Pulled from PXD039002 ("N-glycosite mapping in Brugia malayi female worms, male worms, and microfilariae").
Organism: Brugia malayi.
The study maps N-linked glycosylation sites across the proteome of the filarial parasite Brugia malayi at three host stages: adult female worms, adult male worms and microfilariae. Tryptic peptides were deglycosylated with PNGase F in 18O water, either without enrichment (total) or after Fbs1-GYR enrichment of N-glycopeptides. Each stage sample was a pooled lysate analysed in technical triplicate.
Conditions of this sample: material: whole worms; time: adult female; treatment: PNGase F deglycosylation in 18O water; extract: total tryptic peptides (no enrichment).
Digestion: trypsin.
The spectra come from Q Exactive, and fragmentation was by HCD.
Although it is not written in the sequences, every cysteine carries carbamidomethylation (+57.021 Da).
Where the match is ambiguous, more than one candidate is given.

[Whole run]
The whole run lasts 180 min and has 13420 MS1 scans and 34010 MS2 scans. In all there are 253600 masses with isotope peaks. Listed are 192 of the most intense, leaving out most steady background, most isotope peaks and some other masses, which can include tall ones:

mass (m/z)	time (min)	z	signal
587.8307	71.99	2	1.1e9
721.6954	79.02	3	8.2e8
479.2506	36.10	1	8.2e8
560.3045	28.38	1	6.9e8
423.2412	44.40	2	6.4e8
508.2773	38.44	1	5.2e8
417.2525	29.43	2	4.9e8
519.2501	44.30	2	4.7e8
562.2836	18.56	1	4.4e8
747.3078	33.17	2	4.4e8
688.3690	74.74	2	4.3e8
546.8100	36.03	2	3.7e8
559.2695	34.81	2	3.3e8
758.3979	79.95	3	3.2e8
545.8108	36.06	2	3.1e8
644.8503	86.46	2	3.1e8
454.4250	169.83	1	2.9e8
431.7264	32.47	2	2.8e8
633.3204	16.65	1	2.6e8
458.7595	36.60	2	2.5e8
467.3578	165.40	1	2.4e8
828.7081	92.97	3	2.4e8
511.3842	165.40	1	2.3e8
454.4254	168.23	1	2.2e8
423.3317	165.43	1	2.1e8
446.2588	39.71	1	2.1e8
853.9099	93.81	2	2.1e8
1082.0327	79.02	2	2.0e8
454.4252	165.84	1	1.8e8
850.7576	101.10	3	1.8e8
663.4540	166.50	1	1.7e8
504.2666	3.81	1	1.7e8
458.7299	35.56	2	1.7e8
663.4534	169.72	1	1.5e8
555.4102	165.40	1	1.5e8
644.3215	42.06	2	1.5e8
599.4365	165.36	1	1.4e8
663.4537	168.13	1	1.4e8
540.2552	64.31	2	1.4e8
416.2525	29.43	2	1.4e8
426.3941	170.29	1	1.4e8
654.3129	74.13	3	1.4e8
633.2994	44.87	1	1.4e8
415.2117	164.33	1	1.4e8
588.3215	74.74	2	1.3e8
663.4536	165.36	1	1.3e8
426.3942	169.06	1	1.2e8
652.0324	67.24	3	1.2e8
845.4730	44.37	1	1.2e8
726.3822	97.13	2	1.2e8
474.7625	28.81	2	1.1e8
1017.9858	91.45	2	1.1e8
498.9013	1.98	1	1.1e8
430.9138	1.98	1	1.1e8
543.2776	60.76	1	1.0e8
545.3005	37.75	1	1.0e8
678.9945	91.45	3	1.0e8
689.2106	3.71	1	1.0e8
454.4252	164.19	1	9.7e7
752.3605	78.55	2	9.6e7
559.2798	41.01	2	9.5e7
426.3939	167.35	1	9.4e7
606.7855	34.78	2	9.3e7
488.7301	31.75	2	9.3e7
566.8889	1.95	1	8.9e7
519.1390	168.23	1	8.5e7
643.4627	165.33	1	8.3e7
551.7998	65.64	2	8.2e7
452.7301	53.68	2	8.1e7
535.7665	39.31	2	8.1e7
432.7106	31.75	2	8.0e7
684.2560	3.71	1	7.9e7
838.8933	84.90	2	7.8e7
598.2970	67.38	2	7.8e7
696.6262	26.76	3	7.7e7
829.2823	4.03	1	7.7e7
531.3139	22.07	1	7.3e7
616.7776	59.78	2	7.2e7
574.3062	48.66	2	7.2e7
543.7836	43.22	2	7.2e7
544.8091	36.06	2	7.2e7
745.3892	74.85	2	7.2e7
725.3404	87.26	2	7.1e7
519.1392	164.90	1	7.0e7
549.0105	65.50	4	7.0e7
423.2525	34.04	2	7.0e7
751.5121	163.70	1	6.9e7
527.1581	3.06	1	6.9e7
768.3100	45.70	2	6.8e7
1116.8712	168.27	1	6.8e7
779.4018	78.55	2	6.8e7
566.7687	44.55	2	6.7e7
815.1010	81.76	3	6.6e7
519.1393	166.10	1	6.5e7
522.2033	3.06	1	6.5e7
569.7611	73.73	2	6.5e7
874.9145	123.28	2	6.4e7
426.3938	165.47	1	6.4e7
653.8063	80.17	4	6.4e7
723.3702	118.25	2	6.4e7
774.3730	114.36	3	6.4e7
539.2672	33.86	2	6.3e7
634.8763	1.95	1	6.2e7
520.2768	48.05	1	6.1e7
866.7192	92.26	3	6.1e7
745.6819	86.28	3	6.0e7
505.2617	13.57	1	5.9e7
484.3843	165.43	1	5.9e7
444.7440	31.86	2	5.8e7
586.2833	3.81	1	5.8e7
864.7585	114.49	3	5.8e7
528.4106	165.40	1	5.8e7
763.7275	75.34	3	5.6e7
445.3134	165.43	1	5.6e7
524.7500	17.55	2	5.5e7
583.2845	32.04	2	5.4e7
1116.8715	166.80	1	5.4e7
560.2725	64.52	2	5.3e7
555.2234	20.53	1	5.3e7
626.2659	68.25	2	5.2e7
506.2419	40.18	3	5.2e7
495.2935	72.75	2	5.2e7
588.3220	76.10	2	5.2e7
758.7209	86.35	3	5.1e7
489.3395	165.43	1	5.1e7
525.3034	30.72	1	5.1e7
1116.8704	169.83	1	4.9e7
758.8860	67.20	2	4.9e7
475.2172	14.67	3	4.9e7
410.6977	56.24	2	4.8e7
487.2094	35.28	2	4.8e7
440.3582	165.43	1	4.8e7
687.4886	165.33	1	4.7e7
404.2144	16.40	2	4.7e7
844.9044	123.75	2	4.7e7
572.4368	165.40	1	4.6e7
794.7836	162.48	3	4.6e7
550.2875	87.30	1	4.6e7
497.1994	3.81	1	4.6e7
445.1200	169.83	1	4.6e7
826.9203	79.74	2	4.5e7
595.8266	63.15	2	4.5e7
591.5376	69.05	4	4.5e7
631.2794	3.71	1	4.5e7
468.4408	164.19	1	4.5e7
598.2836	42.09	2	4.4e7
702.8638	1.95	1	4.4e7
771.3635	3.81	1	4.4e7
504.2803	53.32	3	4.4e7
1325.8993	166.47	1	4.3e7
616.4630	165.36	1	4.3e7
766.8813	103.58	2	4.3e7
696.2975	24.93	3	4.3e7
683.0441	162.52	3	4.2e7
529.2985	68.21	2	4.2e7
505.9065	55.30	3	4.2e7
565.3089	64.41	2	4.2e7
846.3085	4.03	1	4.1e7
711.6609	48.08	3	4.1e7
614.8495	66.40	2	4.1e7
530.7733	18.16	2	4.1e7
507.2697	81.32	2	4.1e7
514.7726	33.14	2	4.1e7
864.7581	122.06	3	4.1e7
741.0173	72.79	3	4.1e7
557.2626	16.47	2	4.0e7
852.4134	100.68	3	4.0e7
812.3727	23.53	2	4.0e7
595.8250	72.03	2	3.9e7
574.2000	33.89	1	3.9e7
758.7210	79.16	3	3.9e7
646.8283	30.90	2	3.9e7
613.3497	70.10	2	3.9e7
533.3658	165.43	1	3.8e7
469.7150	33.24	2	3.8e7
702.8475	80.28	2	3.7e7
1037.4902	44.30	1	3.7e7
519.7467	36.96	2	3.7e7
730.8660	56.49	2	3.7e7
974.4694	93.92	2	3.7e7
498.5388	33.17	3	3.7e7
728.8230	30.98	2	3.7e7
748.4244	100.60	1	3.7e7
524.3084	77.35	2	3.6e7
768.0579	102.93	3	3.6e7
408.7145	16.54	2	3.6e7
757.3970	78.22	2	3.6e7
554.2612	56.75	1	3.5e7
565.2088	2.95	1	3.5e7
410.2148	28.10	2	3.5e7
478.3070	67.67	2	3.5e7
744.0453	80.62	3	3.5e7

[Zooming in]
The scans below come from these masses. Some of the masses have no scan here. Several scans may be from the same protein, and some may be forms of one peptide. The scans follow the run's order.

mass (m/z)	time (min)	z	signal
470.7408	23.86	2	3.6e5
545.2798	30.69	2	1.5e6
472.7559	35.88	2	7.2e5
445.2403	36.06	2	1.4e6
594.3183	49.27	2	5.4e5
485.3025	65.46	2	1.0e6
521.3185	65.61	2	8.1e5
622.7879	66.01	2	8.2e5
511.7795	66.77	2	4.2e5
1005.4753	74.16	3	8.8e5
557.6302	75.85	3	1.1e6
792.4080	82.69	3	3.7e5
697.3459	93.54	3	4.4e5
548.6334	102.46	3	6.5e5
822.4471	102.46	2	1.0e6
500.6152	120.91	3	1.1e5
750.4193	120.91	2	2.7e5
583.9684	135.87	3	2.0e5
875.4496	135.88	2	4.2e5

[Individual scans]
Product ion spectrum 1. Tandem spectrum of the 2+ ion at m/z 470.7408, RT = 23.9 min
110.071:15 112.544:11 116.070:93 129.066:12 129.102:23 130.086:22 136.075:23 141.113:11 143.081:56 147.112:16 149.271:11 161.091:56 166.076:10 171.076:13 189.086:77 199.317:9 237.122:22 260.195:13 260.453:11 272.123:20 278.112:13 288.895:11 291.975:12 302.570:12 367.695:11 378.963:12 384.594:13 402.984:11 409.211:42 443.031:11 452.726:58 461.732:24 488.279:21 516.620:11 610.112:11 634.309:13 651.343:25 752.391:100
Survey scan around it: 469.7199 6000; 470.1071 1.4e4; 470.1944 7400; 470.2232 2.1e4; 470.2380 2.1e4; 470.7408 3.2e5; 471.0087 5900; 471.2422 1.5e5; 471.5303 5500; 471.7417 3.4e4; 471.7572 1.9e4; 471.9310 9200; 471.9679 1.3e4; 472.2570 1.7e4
Rank 1: STTYNNLK
Probability: 0.99
Other contenders: none
Fragment annotation:
129.102  y1-H2O+
130.086  y1-NH3+
136.075  immonium Y
147.112  y1+
161.091  a2+
171.076  b2-H2O+
189.086  b2+
260.195  y2+
272.123  b3-H2O+
278.112  internal YN
367.695  y6-H2O++
461.732  prec-H2O++
488.279  y4+
651.343  y5+
752.391  y6+

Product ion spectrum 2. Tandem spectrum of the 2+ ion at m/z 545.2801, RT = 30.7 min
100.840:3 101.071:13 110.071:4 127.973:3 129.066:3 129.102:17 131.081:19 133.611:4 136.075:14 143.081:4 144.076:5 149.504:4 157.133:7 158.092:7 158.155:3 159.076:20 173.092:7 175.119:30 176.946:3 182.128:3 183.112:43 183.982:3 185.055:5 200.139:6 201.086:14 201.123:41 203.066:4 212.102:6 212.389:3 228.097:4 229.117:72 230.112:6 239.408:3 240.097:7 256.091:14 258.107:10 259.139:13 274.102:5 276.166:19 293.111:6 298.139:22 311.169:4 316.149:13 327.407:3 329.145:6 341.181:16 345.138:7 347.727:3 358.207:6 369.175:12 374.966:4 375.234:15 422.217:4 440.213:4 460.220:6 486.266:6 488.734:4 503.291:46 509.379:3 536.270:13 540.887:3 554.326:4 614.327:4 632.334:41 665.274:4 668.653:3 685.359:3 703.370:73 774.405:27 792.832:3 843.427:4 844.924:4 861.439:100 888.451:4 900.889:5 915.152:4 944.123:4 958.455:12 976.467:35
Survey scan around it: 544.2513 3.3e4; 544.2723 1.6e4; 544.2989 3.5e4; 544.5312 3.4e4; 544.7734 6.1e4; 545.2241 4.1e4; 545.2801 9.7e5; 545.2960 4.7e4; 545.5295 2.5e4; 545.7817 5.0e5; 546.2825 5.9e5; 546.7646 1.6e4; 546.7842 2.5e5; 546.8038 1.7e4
Rank 1: LDSAAEQVTR
Probability: 0.99
Other contenders: none
Fragment annotation:
101.071  immonium Q
131.081  internal SA-CO
143.081  internal AA
158.092  y1-NH3+
159.076  internal SA
173.092  internal AE-CO
175.119  y1+
185.055  internal DS-H2O
201.086  internal AE
201.123  a2+
203.066  internal DS
212.102  internal SAA-H2O
229.117  b2+
230.112  internal SAA
240.097  internal EQ-H2O
256.091  internal DSA-H2O
258.107  internal EQ
259.139  y2-NH3+
274.102  internal DSA
276.166  y2+
298.139  b3-H2O+
316.149  b3+
329.145  internal AEQ
345.138  internal DSAA
358.207  y3-NH3+
369.175  b4-H2O+
375.234  y3+
422.217  y8-H2O++
440.213  b5-H2O+
486.266  y4-NH3+
488.734  y9++
503.291  y4+
536.270  prec-H2O++
614.327  y5-H2O+
632.334  y5+
685.359  y6-H2O+
703.370  y6+
774.405  y7+
843.427  y8-H2O+
861.439  y8+
958.455  y9-H2O+
976.467  y9+

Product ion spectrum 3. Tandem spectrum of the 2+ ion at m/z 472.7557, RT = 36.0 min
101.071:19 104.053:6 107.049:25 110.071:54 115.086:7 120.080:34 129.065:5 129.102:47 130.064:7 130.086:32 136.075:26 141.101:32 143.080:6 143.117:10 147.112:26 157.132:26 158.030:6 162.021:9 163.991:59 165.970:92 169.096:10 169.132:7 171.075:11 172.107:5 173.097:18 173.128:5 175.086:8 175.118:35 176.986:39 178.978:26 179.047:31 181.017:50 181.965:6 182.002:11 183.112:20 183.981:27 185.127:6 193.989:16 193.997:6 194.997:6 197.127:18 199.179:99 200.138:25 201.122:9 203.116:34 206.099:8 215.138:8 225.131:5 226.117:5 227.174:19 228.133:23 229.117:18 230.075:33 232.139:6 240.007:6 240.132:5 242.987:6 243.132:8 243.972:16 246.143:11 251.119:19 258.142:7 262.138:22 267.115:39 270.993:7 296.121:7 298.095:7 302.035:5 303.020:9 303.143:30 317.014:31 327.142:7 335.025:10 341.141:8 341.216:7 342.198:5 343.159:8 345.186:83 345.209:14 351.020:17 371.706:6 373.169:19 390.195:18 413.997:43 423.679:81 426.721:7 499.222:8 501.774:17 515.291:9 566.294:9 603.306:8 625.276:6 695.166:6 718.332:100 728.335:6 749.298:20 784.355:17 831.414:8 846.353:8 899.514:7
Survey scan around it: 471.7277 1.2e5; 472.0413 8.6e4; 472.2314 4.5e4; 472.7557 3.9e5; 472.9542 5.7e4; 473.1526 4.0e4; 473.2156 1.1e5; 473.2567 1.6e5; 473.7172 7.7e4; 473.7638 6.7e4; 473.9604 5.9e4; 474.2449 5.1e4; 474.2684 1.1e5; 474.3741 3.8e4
Rank 1: LLDNVQDK
Probability: 0.99
Other contenders: none
Fragment annotation:
101.071  immonium Q
129.102  y1-H2O+
130.086  y1-NH3+
147.112  y1+
199.179  a2+
227.174  b2+
262.138  y2+
342.198  b3+
373.169  y3-NH3+
390.195  y3+
603.306  y5+
718.332  y6+
831.414  y7+

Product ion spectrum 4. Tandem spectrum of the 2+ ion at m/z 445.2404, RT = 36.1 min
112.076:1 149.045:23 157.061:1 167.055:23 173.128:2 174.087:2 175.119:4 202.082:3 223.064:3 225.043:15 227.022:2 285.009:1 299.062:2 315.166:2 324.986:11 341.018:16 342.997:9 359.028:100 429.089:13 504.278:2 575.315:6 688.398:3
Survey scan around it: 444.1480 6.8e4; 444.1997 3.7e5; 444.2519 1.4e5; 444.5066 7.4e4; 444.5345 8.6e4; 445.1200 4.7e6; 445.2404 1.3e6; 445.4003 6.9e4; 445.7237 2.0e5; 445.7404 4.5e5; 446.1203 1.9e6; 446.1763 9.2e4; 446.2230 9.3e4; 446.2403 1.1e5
Rank 1: NSLATIDR
Probability: 0.90
Other contenders: none
Fragment annotation:
174.087  a2+
175.119  y1+
202.082  b2+
315.166  b3+
504.278  y4+
575.315  y5+
688.398  y6+

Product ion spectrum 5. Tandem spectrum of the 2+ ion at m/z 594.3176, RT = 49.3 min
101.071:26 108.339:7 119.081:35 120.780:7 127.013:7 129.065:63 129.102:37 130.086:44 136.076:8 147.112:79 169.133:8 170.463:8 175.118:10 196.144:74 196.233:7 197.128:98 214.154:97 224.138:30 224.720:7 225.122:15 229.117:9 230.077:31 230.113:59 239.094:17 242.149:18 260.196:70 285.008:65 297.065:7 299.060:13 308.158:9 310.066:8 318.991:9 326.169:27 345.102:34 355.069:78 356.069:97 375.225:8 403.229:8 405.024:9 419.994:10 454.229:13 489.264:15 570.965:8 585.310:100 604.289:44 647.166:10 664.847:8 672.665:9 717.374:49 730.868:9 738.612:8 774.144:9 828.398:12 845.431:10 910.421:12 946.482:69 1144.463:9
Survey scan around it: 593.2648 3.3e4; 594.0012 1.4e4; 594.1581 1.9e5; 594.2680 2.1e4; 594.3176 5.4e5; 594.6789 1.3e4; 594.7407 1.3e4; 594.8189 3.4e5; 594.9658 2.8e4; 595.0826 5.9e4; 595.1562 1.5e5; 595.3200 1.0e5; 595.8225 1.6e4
Rank 1: QITQIDNDLK
Probability: 0.99
Other contenders: none
Fragment annotation:
101.071  a1+
129.102  y1-H2O+
130.086  y1-NH3+
147.112  y1+
214.154  a2+
224.138  b2-H2O+
225.122  b2-NH3+
229.117  internal ID
230.077  internal DN
230.113  internal TQ
242.149  b2+
260.196  y2+
326.169  b3-NH3+
345.102  internal DND
375.225  y3+
454.229  b4-NH3+
489.264  y4+
585.310  prec-H2O++
604.289  y5+
717.374  y6+
828.398  y7-NH3+
845.431  y7+
910.421  b8-H2O+
946.482  y8+

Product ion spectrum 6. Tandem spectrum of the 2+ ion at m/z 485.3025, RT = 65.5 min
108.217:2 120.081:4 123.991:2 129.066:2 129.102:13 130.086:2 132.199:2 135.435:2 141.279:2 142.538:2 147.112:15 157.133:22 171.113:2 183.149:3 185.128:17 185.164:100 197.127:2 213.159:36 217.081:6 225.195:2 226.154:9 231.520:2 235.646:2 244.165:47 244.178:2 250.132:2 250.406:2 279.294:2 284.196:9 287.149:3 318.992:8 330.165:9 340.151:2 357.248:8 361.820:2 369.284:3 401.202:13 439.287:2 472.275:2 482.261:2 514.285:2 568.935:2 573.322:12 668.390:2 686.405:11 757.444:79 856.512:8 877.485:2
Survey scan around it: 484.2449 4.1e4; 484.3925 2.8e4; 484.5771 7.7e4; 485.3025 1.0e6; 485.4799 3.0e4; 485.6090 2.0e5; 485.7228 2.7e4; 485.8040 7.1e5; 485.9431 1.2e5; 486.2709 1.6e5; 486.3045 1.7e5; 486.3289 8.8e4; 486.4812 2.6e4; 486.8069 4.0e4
Rank 1: LVAITDLPK
Probability: 0.99
Other contenders: none
Fragment annotation:
129.102  y1-H2O+
130.086  y1-NH3+
147.112  y1+
157.133  internal AI-CO
171.113  internal VA
185.128  internal AI
185.164  a2+
213.159  b2+
217.081  internal TD
226.154  y2-H2O+
244.165  y2+
284.196  b3+
330.165  internal ITD
357.248  y3+
401.202  internal AITD
472.275  y4+
573.322  y5+
668.390  y6-H2O+
686.405  y6+
757.444  y7+
856.512  y8+

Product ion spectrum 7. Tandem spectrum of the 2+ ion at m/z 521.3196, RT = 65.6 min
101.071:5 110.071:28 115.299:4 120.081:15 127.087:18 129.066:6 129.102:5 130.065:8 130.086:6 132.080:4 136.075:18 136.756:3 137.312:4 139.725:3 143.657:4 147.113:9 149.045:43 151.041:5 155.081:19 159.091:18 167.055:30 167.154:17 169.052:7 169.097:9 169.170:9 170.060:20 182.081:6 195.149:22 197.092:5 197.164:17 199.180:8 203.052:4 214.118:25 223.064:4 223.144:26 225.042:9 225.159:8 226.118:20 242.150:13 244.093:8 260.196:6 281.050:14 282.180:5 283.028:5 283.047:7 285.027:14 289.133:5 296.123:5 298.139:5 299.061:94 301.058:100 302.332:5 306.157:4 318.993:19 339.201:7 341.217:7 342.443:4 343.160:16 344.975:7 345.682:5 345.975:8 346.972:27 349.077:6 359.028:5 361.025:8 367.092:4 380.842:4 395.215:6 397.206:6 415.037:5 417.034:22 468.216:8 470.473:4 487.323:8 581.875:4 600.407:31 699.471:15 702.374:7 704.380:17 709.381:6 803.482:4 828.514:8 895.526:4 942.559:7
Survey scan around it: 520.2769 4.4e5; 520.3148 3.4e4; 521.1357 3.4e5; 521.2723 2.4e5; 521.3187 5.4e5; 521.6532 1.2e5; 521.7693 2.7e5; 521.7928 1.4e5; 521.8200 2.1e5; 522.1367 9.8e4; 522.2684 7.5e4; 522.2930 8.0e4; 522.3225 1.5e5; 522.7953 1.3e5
Rank 1: VNEVLQVLK
Probability: 0.90
Other contenders: none
Fragment annotation:
101.071  immonium Q
129.102  y1-H2O+
130.086  y1-NH3+
147.113  y1+
197.092  b2-NH3+
214.118  b2+
260.196  y2+
343.160  b3+
487.323  y4+
600.407  y5+
699.471  y6+
828.514  y7+
895.526  b8+
942.559  y8+

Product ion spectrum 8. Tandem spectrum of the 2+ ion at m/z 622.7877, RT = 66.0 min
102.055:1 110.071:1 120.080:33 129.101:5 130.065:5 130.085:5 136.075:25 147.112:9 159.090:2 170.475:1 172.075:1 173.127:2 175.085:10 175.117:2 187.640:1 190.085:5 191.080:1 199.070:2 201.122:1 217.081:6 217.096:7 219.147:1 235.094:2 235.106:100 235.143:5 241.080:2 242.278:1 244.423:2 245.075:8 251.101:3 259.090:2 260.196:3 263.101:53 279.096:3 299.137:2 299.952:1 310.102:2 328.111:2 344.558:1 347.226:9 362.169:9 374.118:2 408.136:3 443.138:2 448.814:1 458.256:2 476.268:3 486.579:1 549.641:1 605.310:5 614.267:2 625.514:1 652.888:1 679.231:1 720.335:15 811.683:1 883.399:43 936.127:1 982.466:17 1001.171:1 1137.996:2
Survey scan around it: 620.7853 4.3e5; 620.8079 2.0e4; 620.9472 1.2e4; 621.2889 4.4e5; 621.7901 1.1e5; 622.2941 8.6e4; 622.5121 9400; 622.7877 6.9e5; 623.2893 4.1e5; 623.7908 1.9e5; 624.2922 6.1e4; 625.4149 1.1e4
Rank 1: DFVYDEESLK
Probability: 0.99
Other contenders: none
Fragment annotation:
102.055  immonium E
120.080  immonium F
129.101  y1-H2O+
130.085  y1-NH3+
136.075  immonium Y
147.112  y1+
173.127  internal SL-CO
199.070  internal ES-H2O
201.122  internal SL
217.081  internal ES
235.106  a2+
241.080  internal EE-H2O
245.075  internal DE
251.101  internal YD-CO
259.090  internal EE
260.196  y2+
263.101  b2+
279.096  internal YD
347.226  y3+
362.169  b3+
374.118  internal DEE
408.136  internal YDE
458.256  y4-H2O+
476.268  y4+
605.310  y5+
614.267  prec-NH3++
720.335  y6+
883.399  y7+
982.466  y8+

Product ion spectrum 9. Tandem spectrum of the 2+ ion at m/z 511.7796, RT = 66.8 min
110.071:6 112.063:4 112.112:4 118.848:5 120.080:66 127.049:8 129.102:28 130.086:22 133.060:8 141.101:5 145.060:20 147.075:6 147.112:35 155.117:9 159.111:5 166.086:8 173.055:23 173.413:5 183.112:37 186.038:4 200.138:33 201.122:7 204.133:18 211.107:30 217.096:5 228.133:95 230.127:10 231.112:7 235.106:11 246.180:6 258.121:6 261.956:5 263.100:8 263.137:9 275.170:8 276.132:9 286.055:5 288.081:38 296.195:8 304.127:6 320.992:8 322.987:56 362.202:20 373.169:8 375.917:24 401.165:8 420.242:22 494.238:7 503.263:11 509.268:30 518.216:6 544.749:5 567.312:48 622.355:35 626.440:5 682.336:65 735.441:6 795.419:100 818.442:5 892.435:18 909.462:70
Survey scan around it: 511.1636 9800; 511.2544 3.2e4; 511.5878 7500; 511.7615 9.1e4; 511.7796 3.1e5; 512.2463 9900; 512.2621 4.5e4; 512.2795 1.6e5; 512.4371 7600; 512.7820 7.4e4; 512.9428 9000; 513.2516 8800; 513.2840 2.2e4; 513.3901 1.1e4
Rank 1: INIDFSSVK
Probability: 0.99
Other contenders: none
Fragment annotation:
120.080  immonium F
129.102  y1-H2O+
130.086  y1-NH3+
147.112  y1+
200.138  a2+
211.107  b2-NH3+
217.096  internal FS-H2O
228.133  b2+
235.106  internal FS
246.180  y2+
263.100  internal DF
420.242  y4+
503.263  prec-NH3++
567.312  y5+
682.336  y6+
795.419  y7+
892.435  y8-NH3+
909.462  y8+

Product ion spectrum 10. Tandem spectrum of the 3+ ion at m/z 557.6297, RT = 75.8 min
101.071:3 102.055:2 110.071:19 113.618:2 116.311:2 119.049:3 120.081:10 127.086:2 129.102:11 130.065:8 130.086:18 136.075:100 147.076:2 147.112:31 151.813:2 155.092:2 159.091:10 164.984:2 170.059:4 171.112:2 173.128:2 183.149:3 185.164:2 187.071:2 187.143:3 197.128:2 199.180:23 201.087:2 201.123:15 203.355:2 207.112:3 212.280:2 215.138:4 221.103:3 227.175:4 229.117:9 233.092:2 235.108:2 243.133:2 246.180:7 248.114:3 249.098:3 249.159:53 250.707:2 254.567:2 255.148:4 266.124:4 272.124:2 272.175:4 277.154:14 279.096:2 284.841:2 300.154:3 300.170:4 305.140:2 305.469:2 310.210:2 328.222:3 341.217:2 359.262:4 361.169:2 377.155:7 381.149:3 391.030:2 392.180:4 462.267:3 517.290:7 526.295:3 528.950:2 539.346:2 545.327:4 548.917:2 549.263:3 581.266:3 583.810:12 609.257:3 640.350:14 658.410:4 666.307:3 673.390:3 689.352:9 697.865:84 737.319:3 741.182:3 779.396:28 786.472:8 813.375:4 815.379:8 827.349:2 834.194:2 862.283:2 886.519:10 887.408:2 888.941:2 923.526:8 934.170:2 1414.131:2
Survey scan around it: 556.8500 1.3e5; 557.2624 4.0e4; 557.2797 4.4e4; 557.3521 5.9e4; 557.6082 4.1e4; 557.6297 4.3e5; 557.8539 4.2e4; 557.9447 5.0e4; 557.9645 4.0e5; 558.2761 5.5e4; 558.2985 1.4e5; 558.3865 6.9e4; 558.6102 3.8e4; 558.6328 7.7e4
Rank 1: LYDLDQHQLGELVK
Probability: 0.99
Other contenders: none
Fragment annotation:
101.071  immonium Q
102.055  immonium E
110.071  immonium H
129.102  y1-H2O+
130.086  y1-NH3+
136.075  immonium Y
147.112  y1+
171.112  internal LG
187.071  internal GE
201.123  internal DL-CO
215.138  internal EL-CO
229.117  internal DL
243.133  internal EL
246.180  y2+
249.159  a2+
266.124  internal QH
277.154  b2+
279.096  internal YD
300.154  internal LGE
359.262  y3+
381.149  internal DQH
392.180  b3+
462.267  y8++
517.290  y9-H2O++
526.295  y9++
545.327  y5+
583.810  y10++
640.350  y11++
658.410  y6+
689.352  y12-NH3++
697.865  y12++
779.396  y13++
786.472  y7+
923.526  y8+

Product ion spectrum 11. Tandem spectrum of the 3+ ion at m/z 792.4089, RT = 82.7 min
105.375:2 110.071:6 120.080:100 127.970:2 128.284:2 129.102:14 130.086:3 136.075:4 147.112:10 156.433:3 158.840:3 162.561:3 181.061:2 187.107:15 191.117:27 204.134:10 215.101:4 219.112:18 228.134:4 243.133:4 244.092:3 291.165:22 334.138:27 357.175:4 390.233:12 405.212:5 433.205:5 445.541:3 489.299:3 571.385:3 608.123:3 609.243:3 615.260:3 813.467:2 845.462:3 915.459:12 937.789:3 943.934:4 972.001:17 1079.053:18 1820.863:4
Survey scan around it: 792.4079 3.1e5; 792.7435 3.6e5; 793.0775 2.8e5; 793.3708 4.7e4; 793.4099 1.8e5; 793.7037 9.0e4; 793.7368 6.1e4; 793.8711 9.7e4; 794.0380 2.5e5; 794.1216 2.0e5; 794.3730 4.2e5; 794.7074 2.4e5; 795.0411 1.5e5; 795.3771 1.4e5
Rank 1: FADVLENEQDKLQENLVVSGK
Probability: 0.99
Other contenders: none
Fragment annotation:
120.080  immonium F
129.102  y1-H2O+
130.086  y1-NH3+
147.112  y1+
187.107  y2-NH3+
191.117  a2+
204.134  y2+
215.101  internal DV
219.112  b2+
228.134  internal NL
243.133  internal LE
244.092  internal EN
291.165  y3+
334.138  b3+
357.175  internal LEN
390.233  y4+
405.212  a4+
433.205  b4+
489.299  y5+
845.462  y8+
915.459  y16++
972.001  y17++
1079.053  y19++

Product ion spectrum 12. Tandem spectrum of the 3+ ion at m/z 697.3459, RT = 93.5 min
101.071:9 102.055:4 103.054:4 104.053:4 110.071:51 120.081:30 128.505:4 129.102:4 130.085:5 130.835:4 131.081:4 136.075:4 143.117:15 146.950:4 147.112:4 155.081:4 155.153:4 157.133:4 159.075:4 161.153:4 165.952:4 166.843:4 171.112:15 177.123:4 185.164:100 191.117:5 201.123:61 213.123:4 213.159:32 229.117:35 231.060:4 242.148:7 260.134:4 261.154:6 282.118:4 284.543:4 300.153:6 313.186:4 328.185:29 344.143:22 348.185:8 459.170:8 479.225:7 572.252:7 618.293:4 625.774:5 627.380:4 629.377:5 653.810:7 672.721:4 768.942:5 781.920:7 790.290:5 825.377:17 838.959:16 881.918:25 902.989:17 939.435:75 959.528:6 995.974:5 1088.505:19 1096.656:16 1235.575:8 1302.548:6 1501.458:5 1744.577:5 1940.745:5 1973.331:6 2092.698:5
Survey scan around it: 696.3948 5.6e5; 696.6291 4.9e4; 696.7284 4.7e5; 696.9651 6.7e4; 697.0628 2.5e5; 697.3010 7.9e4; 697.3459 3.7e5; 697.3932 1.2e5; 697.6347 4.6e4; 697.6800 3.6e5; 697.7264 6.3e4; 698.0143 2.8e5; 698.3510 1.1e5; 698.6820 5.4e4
Rank 1: VLDLDDLAFSQGSHLMSNK
Probability: 0.99
Other contenders: none
Fragment annotation:
101.071  immonium Q
104.053  immonium M
110.071  immonium H
120.081  immonium F
129.102  y1-H2O+
130.085  y1-NH3+
131.081  y2++
147.112  y1+
185.164  a2+
201.123  internal LD-CO
213.159  b2+
229.117  internal LD
231.060  internal DD
261.154  y2+
282.118  internal GSH
300.153  internal DLA
328.185  b3+
344.143  internal DLD
348.185  y3+
459.170  internal DLDD
479.225  y4+
618.293  y11++
653.810  y12++
825.377  y15++
881.918  y16++
939.435  y17++
995.974  y18++
1088.505  y10+
1235.575  y11+

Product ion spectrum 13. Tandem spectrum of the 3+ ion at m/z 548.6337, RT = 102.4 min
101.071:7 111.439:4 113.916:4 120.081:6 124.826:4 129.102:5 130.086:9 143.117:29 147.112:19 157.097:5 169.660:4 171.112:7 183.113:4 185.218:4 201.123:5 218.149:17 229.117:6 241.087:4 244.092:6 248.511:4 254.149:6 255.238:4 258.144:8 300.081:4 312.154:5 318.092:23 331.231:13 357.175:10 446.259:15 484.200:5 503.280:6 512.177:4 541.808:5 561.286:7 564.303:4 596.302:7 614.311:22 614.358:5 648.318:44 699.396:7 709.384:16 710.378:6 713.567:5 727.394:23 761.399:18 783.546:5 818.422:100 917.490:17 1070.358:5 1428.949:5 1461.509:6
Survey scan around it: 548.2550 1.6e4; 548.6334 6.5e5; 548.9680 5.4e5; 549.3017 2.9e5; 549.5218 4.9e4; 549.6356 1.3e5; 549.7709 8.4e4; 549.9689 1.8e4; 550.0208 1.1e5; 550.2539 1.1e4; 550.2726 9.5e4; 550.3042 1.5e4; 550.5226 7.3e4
Rank 1: VGTLDQLVGLSDDLAK
Probability: 0.99
Other contenders: none
Fragment annotation:
101.071  immonium Q
129.102  a2+
130.086  y1-NH3+
143.117  internal GL-CO
147.112  y1+
157.097  b2+
171.112  internal GL
201.123  y2-NH3+
218.149  y2+
229.117  internal LD
244.092  internal DQ
258.144  b3+
300.081  internal SDD-H2O
318.092  internal SDD
331.231  y3+
357.175  internal LDQ
446.259  y4+
561.286  y5+
596.302  b6-H2O+
614.311  b6+
648.318  y6+
699.396  a7+
709.384  b7-H2O+
727.394  b7+
761.399  y7+
818.422  y8+
917.490  y9+

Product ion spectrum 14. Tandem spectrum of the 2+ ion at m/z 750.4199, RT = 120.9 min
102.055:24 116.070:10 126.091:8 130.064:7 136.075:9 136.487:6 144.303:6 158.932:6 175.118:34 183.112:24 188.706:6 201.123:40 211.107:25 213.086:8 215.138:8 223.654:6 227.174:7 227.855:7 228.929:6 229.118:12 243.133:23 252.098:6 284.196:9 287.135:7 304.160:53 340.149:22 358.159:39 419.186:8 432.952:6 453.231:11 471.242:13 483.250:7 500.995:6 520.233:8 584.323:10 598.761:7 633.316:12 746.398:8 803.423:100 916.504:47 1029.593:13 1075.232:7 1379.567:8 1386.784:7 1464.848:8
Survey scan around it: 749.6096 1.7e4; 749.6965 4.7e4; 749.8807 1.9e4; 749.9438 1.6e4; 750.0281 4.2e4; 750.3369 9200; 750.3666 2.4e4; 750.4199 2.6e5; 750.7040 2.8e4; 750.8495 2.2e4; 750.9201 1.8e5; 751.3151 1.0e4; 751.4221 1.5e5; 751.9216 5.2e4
Rank 1: EVELLLGLLTDER
Probability: 0.99
Other contenders: none
Fragment annotation:
102.055  a1+
175.118  y1+
201.123  a2+
211.107  b2-H2O+
215.138  internal LT
227.174  internal LL
229.118  b2+
243.133  internal EL
284.196  internal LLG
287.135  y2-NH3+
304.160  y2+
340.149  b3-H2O+
358.159  b3+
419.186  y3+
453.231  b4-H2O+
471.242  b4+
520.233  y4+
584.323  b5+
633.316  y5+
746.398  y6+
803.423  y7+
916.504  y8+
1029.593  y9+

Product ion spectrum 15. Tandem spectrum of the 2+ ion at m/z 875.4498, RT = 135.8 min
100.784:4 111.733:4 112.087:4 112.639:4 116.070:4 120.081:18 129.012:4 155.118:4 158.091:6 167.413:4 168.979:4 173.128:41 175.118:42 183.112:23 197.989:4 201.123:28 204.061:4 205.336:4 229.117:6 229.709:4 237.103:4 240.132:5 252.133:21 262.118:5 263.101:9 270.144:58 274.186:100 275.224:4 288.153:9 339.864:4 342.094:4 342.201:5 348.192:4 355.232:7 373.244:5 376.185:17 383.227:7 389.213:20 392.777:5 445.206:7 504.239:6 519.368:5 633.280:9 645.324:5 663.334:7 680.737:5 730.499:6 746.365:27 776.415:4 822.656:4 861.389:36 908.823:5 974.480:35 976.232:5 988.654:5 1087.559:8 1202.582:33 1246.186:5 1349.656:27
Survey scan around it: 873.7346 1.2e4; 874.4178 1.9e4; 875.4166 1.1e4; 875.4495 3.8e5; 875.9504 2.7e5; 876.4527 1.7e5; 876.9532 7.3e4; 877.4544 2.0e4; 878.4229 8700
Rank 1: ISSIFDLLDLEDDVR
Probability: 0.99
Other contenders: none
Fragment annotation:
112.087  immonium R-NH3
120.081  immonium F
158.091  y1-NH3+
173.128  a2+
175.118  y1+
183.112  b2-H2O+
201.123  b2+
229.117  internal DL
263.101  internal FD
270.144  b3-H2O+
274.186  y2+
288.153  b3+
342.201  internal DLL
348.192  internal SIF
376.185  internal IFD
383.227  b4-H2O+
389.213  y3+
504.239  y4+
633.280  y5+
645.324  b6-H2O+
663.334  b6+
746.365  y6+
776.415  b7+
861.389  y7+
974.480  y8+
1087.559  y9+
1202.582  y10+
1349.656  y11+

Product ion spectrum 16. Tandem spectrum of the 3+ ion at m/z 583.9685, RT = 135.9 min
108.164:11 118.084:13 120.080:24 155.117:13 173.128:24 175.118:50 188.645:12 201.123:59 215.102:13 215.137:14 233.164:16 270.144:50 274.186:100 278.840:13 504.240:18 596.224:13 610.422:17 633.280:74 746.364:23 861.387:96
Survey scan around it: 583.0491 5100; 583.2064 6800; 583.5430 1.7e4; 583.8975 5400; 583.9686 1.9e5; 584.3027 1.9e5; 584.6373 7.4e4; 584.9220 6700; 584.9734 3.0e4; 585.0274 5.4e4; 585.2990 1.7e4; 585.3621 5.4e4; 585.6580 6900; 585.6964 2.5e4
Same neutral mass as scan 15, at another charge and at about the same time. The peaks in common include scan 15's b2+, y1+, y2+, y4+, y5+, y6+ and y7+.
Rank 1: ISSIFDLLDLEDDVR
Probability: 0.99
Other contenders: none
Fragment annotation:
120.080  immonium F
173.128  a2+
175.118  y1+
201.123  b2+
215.102  internal DV
270.144  b3-H2O+
274.186  y2+
504.240  y4+
633.280  y5+
746.364  y6+
861.387  y7+

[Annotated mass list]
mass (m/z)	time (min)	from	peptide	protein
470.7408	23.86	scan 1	STTYNNLK	bma-vha-11
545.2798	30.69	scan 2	LDSAAEQVTR	bma-vha-11
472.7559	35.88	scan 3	LLDNVQDK	Bma-snrp-200
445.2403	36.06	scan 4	NSLATIDR	bma-vha-11
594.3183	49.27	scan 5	QITQIDNDLK	bma-vha-11
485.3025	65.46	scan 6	LVAITDLPK	Bma-snrp-200
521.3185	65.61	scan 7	VNEVLQVLK	Bma-snrp-200
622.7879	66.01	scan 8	DFVYDEESLK	bma-vha-11
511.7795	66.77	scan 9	INIDFSSVK	bma-vha-11
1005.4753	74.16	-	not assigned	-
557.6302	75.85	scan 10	LYDLDQHQLGELVK	Bma-snrp-200
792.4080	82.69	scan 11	FADVLENEQDKLQENLVVSGK	bma-vha-11
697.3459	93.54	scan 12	VLDLDDLAFSQGSHLMSNK	Bma-snrp-200
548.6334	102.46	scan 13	VGTLDQLVGLSDDLAK	bma-vha-11
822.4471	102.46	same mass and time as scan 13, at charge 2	VGTLDQLVGLSDDLAK	bma-vha-11
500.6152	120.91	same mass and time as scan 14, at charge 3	EVELLLGLLTDER	Bma-snrp-200
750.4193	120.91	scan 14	EVELLLGLLTDER	Bma-snrp-200
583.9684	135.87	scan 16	ISSIFDLLDLEDDVR	Bma-snrp-200
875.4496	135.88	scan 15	ISSIFDLLDLEDDVR	Bma-snrp-200

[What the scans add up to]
- Scans 1, 2, 4, 5, 8, 9, 11 and 13: 8 peptides of V-type proton ATPase subunit C (bma-vha-11, A0A0K0IZV8). These scans cover residues 101-126, 132-152, 184-193, 196-211, 306-315 and 431-439 of its 440 residues.
- Scans 3, 6, 7, 10, 12, 14, 15 and 16: 7 peptides of U5 small nuclear ribonucleoprotein 200 kDa helicase (Bma-snrp-200, A0A0H5S2Y0). These scans cover residues 156-168, 293-301, 417-435, 470-478, 1161-1174, 1614-1621 and 1993-2007 of its 2158 residues.